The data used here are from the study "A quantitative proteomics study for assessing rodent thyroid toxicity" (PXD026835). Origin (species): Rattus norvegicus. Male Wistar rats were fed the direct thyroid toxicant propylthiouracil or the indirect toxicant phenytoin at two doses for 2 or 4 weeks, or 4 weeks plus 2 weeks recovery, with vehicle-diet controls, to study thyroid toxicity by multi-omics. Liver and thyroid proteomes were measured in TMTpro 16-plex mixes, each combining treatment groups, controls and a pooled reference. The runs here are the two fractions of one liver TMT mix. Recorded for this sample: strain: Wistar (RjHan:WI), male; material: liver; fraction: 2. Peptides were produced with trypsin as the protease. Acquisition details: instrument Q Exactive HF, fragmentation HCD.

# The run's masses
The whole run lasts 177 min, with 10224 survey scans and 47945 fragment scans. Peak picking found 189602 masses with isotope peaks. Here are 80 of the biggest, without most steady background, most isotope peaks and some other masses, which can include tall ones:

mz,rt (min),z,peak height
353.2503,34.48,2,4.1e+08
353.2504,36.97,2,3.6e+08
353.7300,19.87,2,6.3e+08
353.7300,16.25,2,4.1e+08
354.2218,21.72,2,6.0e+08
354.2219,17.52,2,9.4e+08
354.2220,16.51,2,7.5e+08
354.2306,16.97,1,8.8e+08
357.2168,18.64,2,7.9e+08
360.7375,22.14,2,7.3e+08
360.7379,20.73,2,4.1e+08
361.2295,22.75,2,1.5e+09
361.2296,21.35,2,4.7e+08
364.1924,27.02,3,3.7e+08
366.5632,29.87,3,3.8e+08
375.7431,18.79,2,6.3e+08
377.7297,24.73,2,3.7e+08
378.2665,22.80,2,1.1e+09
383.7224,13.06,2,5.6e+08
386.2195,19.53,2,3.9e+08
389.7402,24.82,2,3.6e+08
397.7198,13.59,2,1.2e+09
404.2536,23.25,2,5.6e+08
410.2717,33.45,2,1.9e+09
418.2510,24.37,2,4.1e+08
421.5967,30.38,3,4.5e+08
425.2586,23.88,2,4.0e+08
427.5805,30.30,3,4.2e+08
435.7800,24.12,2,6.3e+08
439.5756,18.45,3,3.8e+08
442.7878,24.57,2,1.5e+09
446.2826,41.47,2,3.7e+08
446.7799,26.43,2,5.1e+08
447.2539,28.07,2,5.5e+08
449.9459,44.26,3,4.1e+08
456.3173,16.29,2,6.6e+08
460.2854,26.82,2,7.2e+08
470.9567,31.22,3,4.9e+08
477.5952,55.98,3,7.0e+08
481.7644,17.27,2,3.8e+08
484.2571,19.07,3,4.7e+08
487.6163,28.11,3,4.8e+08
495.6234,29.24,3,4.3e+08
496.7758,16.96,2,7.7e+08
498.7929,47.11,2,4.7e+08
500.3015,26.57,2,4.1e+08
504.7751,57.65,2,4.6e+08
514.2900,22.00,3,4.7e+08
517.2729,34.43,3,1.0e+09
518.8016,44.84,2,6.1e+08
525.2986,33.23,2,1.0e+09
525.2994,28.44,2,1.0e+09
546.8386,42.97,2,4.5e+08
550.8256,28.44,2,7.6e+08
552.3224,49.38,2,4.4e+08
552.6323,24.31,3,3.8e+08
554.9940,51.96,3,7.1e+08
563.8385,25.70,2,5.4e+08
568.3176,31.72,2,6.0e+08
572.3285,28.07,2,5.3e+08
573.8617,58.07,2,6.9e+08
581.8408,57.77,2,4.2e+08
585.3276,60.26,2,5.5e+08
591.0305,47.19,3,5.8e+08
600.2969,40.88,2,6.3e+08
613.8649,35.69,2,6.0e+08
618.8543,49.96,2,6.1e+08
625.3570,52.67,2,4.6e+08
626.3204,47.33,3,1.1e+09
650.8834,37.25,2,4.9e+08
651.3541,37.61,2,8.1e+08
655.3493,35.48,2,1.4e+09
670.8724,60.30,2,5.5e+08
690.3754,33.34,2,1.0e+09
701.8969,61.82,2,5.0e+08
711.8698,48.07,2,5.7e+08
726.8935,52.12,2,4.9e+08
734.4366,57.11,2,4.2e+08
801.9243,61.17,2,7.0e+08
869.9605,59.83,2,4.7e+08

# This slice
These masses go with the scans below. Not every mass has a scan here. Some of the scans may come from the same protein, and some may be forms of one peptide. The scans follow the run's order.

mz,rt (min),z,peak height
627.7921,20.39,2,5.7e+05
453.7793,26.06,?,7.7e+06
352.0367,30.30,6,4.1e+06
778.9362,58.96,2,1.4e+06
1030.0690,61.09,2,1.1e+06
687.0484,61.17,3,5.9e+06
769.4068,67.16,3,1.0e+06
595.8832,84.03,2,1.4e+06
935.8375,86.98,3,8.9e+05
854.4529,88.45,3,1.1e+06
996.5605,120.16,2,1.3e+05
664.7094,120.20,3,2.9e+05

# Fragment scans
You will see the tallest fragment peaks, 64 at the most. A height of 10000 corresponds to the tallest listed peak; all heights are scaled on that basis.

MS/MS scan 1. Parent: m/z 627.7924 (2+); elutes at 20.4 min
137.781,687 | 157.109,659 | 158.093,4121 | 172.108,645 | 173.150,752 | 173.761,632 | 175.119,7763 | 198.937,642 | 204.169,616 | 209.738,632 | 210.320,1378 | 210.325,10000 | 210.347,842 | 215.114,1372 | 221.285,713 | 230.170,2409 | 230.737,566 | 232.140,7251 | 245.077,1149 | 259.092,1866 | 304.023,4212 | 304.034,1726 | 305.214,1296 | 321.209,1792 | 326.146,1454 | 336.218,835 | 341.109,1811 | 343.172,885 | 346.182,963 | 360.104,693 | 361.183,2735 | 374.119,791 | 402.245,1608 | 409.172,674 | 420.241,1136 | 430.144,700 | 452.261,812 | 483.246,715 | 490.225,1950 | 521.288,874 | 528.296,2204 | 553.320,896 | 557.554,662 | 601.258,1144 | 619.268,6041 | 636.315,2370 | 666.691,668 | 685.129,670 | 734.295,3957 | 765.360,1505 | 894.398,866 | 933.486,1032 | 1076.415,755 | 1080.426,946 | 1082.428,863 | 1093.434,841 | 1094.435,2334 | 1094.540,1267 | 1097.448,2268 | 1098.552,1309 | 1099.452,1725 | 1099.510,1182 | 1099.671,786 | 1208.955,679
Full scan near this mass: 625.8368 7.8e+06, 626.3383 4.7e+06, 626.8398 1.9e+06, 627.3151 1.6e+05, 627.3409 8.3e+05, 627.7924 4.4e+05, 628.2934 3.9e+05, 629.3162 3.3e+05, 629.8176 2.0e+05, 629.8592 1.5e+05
Assigned peaks: 175.119 is y1, 232.140 is y2, 361.183 is y3, 490.225 is y4, 619.268 is y5, 734.295 is y6, 521.288 is b2, 636.315 is b3, 765.360 is b4, 894.398 is b5, 157.109 is y1-H2O, 158.093 is y1-NH3, 215.114 is y2-NH3, 343.172 is y3-H2O, 601.258 is y5-H2O, 360.104 is DDE internal, 374.119 is DEE internal, 305.214 is cleaved tag
Proposed sequence: [TMTpro]-TDDEEEGR [0.99]

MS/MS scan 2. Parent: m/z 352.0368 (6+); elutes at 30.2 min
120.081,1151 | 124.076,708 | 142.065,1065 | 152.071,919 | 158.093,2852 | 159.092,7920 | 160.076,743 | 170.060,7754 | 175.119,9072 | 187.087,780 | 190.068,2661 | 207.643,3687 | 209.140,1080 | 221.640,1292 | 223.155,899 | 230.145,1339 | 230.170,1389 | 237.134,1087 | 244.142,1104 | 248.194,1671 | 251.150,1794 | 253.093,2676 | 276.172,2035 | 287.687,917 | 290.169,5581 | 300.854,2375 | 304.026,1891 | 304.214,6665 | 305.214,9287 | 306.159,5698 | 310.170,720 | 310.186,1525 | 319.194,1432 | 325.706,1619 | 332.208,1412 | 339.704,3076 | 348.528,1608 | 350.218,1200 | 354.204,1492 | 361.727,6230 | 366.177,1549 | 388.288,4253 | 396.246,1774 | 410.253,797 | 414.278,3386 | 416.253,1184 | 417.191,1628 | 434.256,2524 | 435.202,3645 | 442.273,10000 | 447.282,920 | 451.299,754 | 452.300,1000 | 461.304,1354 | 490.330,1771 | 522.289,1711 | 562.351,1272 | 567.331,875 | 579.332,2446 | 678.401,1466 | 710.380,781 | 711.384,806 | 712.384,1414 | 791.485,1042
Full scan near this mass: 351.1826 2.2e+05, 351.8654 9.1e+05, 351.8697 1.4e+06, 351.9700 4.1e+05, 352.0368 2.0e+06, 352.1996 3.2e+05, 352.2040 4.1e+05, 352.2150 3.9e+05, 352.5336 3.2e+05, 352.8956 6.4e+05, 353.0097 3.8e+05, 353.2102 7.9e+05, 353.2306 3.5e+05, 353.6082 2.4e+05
Assigned peaks: 175.119 is y1, 304.214 is y2²⁺, 361.727 is y3²⁺, 442.273 is b1, 221.640 is b1²⁺, 579.332 is b2, 290.169 is b2²⁺, 678.401 is b3, 339.704 is b3²⁺, 791.485 is b4, 396.246 is b4²⁺, 310.186 is b5³⁺, 522.289 is b6²⁺, 348.528 is b6³⁺, 158.093 is y1-NH3, 414.278 is a1, 350.218 is HVL internal, 366.177 is LHD internal, 305.214 is cleaved tag
Proposed sequence: [TMTpro]-HHVLHDQNVDK[TMTpro]R isolated at M+1 [0.99]

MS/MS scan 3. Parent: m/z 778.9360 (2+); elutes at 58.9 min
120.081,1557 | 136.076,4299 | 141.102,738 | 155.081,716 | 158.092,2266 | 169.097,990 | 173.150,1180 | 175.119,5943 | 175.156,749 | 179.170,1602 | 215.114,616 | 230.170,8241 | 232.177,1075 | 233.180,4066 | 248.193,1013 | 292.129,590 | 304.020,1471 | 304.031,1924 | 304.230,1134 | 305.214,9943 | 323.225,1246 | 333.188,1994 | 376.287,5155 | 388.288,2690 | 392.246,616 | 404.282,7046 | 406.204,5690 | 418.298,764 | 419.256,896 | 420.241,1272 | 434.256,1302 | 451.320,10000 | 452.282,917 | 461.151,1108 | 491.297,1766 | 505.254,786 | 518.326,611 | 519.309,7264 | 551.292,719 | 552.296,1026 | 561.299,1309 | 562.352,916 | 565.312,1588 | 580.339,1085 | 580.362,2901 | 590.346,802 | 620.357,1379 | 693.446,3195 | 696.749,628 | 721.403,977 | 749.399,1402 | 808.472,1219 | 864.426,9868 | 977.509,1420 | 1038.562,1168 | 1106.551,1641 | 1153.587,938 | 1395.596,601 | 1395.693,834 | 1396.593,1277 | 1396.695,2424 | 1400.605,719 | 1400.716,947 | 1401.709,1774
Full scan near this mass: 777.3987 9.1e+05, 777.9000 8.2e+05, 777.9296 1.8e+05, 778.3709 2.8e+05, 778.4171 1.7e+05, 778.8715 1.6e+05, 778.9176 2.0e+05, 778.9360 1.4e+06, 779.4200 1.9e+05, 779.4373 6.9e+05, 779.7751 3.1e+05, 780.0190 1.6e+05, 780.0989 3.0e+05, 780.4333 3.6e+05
Assigned peaks: 451.320 is y1, 580.362 is y2, 693.446 is y3, 808.472 is y4, 1038.562 is y6, 1153.587 is y7, 404.282 is b1, 519.309 is b2, 620.357 is b3, 749.399 is b4, 864.426 is b5, 977.509 is b6, 1106.551 is b7, 562.352 is y2-H2O, 376.287 is a1, 721.403 is a4, 461.151 is DTED internal, 305.214 is cleaved tag
Proposed sequence: [TMTpro]-VDTEDIEK[TMTpro] [0.99]

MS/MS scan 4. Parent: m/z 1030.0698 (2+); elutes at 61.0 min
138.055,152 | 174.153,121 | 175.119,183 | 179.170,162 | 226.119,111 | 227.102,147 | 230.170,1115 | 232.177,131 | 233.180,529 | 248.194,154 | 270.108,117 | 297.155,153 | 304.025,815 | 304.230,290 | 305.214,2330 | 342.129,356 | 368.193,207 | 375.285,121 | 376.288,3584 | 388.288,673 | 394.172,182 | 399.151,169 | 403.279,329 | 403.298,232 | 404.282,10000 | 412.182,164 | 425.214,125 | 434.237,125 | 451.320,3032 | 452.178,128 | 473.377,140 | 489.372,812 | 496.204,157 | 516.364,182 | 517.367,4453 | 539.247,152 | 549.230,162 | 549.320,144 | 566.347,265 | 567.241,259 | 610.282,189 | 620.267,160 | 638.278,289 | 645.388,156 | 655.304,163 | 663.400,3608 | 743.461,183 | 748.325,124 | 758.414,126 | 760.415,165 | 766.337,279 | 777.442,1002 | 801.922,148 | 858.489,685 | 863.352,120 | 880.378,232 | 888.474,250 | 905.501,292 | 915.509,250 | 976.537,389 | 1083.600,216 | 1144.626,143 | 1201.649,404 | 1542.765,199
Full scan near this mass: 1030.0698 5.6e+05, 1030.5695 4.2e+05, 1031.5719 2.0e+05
Assigned peaks: 451.320 is y1, 566.347 is y2, 663.400 is y3, 777.442 is y4, 905.501 is y5, 976.537 is y6, 1144.626 is y8, 1201.649 is y9, 1542.765 is y12, 404.282 is b1, 517.367 is b2, 743.461 is b4, 858.489 is b5, 915.509 is b6, 1083.600 is b8, 549.320 is y2-NH3, 645.388 is y3-H2O, 760.415 is y4-NH3, 888.474 is y5-NH3, 376.288 is a1, 489.372 is a2, 226.119 is GPA internal, 227.102 is PE internal, 270.108 is DGP internal, 297.155 is GPAA internal, 342.129 is PED internal, 368.193 is PAAQ internal, 399.151 is PEDG internal, 496.204 is PEDGP internal, 567.241 is PEDGPA internal, 305.214 is cleaved tag
Proposed sequence: [TMTpro]-VIPEDGPAAQNPDK[TMTpro] [0.99]

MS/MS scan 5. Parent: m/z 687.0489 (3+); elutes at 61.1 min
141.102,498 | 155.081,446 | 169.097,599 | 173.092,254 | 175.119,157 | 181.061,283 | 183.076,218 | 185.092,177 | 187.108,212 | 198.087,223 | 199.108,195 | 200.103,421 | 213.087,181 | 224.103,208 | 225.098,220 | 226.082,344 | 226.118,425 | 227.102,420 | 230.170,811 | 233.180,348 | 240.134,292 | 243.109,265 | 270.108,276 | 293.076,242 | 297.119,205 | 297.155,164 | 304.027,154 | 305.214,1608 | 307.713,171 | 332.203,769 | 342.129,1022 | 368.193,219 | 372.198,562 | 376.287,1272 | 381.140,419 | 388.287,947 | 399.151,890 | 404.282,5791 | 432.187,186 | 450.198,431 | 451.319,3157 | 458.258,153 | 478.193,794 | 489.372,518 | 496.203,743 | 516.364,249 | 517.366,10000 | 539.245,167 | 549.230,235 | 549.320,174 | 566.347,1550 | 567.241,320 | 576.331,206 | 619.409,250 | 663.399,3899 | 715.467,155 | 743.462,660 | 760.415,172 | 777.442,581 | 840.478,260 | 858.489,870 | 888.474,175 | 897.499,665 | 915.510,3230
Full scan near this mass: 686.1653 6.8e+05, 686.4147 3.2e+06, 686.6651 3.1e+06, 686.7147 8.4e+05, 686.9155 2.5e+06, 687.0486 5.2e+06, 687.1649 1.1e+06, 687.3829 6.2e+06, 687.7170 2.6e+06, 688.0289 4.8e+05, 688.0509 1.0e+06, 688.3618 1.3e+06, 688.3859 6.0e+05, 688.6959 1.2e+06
The same neutral mass as scan 4, at another charge and at about the same time. Shared peaks include scan 4's b2, b4, b5, b6, y1, y2, y3 and y4.
Assigned peaks: 451.319 is y1, 566.347 is y2, 663.399 is y3, 332.203 is y3²⁺, 777.442 is y4, 404.282 is b1, 517.366 is b2, 743.462 is b4, 858.489 is b5, 915.510 is b6, 549.320 is y2-NH3, 760.415 is y4-NH3, 888.474 is y5-NH3, 840.478 is b5-H2O, 897.499 is b6-H2O, 376.287 is a1, 489.372 is a2, 715.467 is a4, 141.102 is PA-CO internal, 155.081 is GP internal, 169.097 is PA internal, 185.092 is PD-CO internal, 199.108 is PE-CO internal, 200.103 is AQ internal, 213.087 is PD internal, 226.118 is GPA internal, 227.102 is PE internal, 240.134 is PAA internal, 243.109 is QN internal, 270.108 is DGP internal, 297.155 is GPAA internal, 342.129 is PED internal, 368.193 is PAAQ internal, 399.151 is PEDG internal, 496.203 is PEDGP internal, 567.241 is PEDGPA internal, 305.214 is cleaved tag
Proposed sequence: [TMTpro]-VIPEDGPAAQNPDK[TMTpro] [0.99]

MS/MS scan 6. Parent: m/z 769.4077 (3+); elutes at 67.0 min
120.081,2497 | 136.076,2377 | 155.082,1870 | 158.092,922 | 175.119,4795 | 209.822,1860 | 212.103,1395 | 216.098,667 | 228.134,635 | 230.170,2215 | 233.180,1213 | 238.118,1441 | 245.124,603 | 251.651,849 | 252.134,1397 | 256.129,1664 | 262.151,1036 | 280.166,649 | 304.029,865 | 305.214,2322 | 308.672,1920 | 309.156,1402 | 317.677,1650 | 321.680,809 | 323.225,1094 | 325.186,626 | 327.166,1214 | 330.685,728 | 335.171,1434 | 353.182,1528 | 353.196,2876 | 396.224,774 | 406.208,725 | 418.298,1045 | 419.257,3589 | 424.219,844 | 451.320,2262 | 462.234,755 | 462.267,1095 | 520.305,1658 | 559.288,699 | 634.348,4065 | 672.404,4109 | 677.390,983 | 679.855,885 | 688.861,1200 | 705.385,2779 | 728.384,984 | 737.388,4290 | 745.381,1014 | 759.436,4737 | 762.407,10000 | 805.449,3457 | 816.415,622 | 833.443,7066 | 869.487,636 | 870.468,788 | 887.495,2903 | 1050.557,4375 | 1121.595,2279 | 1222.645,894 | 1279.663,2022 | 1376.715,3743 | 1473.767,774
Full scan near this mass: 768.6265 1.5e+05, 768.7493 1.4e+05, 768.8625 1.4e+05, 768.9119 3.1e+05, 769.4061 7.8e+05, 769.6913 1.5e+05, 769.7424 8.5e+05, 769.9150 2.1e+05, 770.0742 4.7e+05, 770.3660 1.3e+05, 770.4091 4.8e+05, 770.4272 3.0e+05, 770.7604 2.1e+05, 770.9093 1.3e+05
Assigned peaks: 175.119 is y1, 262.151 is y2, 462.267 is y4, 672.404 is y6, 759.436 is y7, 887.495 is y8, 1050.557 is y9, 1121.595 is y10, 1222.645 is y11, 1279.663 is y12, 1376.715 is y13, 688.861 is y13²⁺, 1473.767 is y14, 737.388 is y14²⁺, 419.257 is b1, 520.305 is b2, 634.348 is b3, 705.385 is b4, 762.407 is b5, 833.443 is b6, 158.092 is y1-NH3, 245.124 is y2-NH3, 869.487 is y8-H2O, 870.468 is y8-NH3, 679.855 is y13-H2O²⁺, 728.384 is y14-H2O²⁺, 745.381 is b5-NH3, 816.415 is b6-NH3, 677.390 is a4, 805.449 is a6, 155.082 is PG internal, 216.098 is TN internal, 238.118 is PGT-H2O internal, 252.134 is PPG internal, 256.129 is PGT internal, 327.166 is PGTA internal, 353.182 is PPGT internal, 424.219 is PPGTA internal, 136.076 is Imm-Y, 305.214 is cleaved tag
Proposed sequence: [TMTpro]-NTNAGAPPGTAYQSPLSLSR [0.99]

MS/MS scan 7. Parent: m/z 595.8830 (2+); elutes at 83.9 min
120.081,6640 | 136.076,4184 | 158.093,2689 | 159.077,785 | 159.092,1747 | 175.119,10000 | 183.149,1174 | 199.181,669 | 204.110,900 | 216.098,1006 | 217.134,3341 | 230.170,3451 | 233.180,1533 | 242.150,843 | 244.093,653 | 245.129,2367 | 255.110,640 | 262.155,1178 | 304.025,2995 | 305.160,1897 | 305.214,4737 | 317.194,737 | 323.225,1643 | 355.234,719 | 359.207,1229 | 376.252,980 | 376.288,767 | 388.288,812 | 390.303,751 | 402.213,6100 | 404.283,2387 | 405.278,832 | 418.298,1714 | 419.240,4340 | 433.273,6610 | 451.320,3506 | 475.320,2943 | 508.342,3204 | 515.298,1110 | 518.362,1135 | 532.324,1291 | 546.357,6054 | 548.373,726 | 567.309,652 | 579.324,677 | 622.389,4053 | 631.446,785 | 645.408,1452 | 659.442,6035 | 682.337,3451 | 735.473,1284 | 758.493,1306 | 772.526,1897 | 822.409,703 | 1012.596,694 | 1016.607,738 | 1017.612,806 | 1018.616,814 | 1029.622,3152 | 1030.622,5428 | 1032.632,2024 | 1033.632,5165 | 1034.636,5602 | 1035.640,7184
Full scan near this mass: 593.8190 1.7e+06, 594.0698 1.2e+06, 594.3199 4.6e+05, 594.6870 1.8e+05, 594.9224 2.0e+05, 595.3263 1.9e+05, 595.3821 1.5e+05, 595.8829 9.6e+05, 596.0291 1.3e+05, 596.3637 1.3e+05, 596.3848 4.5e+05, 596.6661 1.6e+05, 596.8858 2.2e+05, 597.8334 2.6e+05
Assigned peaks: 175.119 is y1, 419.240 is y3, 532.324 is y4, 645.408 is y5, 758.493 is y6, 433.273 is b1, 546.357 is b2, 659.442 is b3, 772.526 is b4, 158.093 is y1-NH3, 305.160 is y2-NH3, 402.213 is y3-NH3, 515.298 is y4-NH3, 405.278 is a1, 518.362 is a2, 631.446 is a3, 120.081 is Imm-F, 305.214 is cleaved tag
Proposed sequence: [TMTpro]-QILLPFR [0.98]

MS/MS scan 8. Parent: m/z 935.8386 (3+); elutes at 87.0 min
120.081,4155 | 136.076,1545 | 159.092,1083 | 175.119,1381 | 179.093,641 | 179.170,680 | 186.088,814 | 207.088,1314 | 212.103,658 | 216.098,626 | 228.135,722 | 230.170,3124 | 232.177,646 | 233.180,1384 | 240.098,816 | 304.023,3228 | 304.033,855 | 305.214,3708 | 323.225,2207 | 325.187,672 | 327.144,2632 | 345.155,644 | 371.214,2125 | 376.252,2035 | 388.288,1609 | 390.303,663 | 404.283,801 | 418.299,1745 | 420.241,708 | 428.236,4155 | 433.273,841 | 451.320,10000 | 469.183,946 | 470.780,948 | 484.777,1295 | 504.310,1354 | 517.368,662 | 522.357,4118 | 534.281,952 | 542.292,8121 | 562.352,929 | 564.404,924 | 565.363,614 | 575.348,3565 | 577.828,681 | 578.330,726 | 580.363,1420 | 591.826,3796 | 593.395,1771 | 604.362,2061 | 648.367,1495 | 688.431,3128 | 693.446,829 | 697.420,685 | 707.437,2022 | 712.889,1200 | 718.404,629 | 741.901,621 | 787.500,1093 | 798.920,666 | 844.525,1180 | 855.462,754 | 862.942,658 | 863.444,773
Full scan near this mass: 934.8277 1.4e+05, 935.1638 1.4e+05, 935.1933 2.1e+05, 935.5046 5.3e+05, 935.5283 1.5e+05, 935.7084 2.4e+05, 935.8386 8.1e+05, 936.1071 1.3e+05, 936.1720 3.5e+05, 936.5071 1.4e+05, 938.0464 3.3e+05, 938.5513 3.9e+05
Assigned peaks: 451.320 is y1, 522.357 is y2, 593.395 is y3, 707.437 is y4, 418.299 is b1, 604.362 is b3, 371.214 is b4²⁺, 855.462 is b5, 428.236 is b5²⁺, 484.777 is b6²⁺, 862.942 is b13²⁺, 390.303 is a1, 120.081 is Imm-F, 305.214 is cleaved tag, 863.444 is b13²⁺ M+1
Proposed sequence: [TMTpro]-LGEHNINVLEGDEQFVNAAK[TMTpro] [0.99]

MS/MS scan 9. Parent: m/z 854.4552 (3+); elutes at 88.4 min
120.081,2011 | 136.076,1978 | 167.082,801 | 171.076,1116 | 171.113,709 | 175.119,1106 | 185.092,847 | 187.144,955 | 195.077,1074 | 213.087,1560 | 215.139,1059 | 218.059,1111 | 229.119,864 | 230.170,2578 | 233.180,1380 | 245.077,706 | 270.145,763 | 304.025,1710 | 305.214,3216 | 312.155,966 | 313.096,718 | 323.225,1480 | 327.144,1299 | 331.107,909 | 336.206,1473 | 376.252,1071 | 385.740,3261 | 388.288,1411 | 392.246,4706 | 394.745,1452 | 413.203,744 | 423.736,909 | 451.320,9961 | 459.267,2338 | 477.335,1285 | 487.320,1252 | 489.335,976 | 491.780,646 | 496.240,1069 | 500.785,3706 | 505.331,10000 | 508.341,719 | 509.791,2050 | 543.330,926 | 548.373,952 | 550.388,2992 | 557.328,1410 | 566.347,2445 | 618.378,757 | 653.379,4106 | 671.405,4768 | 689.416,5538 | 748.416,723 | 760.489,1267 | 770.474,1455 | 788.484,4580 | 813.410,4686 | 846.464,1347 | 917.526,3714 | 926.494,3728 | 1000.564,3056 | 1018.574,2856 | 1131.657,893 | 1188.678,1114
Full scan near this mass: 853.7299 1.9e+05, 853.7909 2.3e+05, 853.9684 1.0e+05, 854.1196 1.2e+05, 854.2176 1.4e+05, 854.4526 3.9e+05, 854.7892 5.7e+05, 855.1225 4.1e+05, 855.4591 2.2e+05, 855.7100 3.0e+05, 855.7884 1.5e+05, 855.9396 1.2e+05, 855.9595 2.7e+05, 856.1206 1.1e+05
Assigned peaks: 451.320 is y1, 566.347 is y2, 653.379 is y3, 813.410 is y4, 926.494 is y5, 392.246 is b1, 505.331 is b2, 689.416 is b4, 788.484 is b5, 917.526 is b6, 1018.574 is b7, 1131.657 is b8, 1188.678 is b9, 487.320 is b2-H2O, 671.405 is b4-H2O, 770.474 is b5-H2O, 1000.564 is b7-H2O, 477.335 is a2, 760.489 is a5, 167.082 is PS-H2O internal, 171.113 is LG internal, 185.092 is PS internal, 187.144 is TL-CO internal, 215.139 is TL internal, 218.059 is GC[Carbamidomethyl] internal, 229.119 is VE internal, 413.203 is PSVE internal, 305.214 is cleaved tag
Proposed sequence: [TMTpro]-SLPSVETLGC[Carbamidomethyl]TSVIC[Carbamidomethyl]SDK[TMTpro] [0.99]

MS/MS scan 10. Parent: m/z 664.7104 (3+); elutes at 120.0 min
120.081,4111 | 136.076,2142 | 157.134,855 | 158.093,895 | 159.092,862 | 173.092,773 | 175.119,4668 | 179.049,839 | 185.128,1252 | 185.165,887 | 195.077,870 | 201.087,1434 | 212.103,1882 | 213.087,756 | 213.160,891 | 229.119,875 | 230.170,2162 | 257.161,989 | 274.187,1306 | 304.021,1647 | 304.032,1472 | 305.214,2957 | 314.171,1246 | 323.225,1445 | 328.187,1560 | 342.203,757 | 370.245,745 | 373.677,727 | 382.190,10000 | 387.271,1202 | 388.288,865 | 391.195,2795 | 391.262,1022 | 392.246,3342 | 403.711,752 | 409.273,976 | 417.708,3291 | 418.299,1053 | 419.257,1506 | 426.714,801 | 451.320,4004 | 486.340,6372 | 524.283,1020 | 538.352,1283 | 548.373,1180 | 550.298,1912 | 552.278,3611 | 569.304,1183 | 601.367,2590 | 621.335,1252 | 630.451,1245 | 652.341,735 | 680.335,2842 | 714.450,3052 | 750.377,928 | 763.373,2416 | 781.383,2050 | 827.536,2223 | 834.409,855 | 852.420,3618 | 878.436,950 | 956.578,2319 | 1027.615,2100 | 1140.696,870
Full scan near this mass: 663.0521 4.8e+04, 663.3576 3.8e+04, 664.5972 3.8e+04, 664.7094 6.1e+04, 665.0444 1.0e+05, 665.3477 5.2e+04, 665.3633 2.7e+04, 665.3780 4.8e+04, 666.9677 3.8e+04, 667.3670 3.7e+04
Assigned peaks: 175.119 is y1, 274.187 is y2, 387.271 is y3, 486.340 is y4, 601.367 is y5, 714.450 is y6, 827.536 is y7, 956.578 is y8, 1027.615 is y9, 1140.696 is y10, 392.246 is b1, 552.278 is b2, 680.335 is b3, 781.383 is b4, 852.420 is b5, 158.093 is y1-NH3, 257.161 is y2-NH3, 370.245 is y3-NH3, 763.373 is b4-H2O, 834.409 is b5-H2O, 524.283 is a2, 652.341 is a3, 157.134 is AL-CO internal, 173.092 is TA internal, 185.128 is AL internal, 185.165 is VL-CO internal, 201.087 is AE internal, 213.160 is VL internal, 229.119 is LD internal, 314.171 is LAE internal, 328.187 is LDV internal, 342.203 is ILD internal, 305.214 is cleaved tag
Proposed sequence: [TMTpro]-SC[Carbamidomethyl]QTALAEILDVLVR [0.99]

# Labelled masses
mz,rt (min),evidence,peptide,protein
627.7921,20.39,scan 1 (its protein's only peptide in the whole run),[TMTpro]-TDDEEEGR,Farp1 (rests on one peptide)
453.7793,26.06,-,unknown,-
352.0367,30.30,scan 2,[TMTpro]-HHVLHDQNVDK[TMTpro]R isolated at M+1,Ogdh
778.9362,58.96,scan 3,[TMTpro]-VDTEDIEK[TMTpro],Sae1
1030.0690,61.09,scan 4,[TMTpro]-VIPEDGPAAQNPDK[TMTpro],Ogdh
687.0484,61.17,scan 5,[TMTpro]-VIPEDGPAAQNPDK[TMTpro],Ogdh
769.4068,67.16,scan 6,[TMTpro]-NTNAGAPPGTAYQSPLSLSR,Ogdh
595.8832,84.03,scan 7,[TMTpro]-QILLPFR,Ogdh
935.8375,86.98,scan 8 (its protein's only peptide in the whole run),[TMTpro]-LGEHNINVLEGDEQFVNAAK[TMTpro],a variant or close relative of Prss1 (rests on one peptide)
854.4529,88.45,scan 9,[TMTpro]-SLPSVETLGC[Carbamidomethyl]TSVIC[Carbamidomethyl]SDK[TMTpro],Atp2a2 (or a close relative)
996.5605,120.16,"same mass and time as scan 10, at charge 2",[TMTpro]-SC[Carbamidomethyl]QTALAEILDVLVR,Iars2
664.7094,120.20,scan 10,[TMTpro]-SC[Carbamidomethyl]QTALAEILDVLVR,Iars2

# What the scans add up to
- Scans 2, 4, 5, 6 and 7: 4 peptides of 2-oxoglutarate dehydrogenase complex component E1 (Ogdh, Q5XI78). These scans cover residues 82-101, 687-698, 845-851 and 884-897 of its 1023 residues.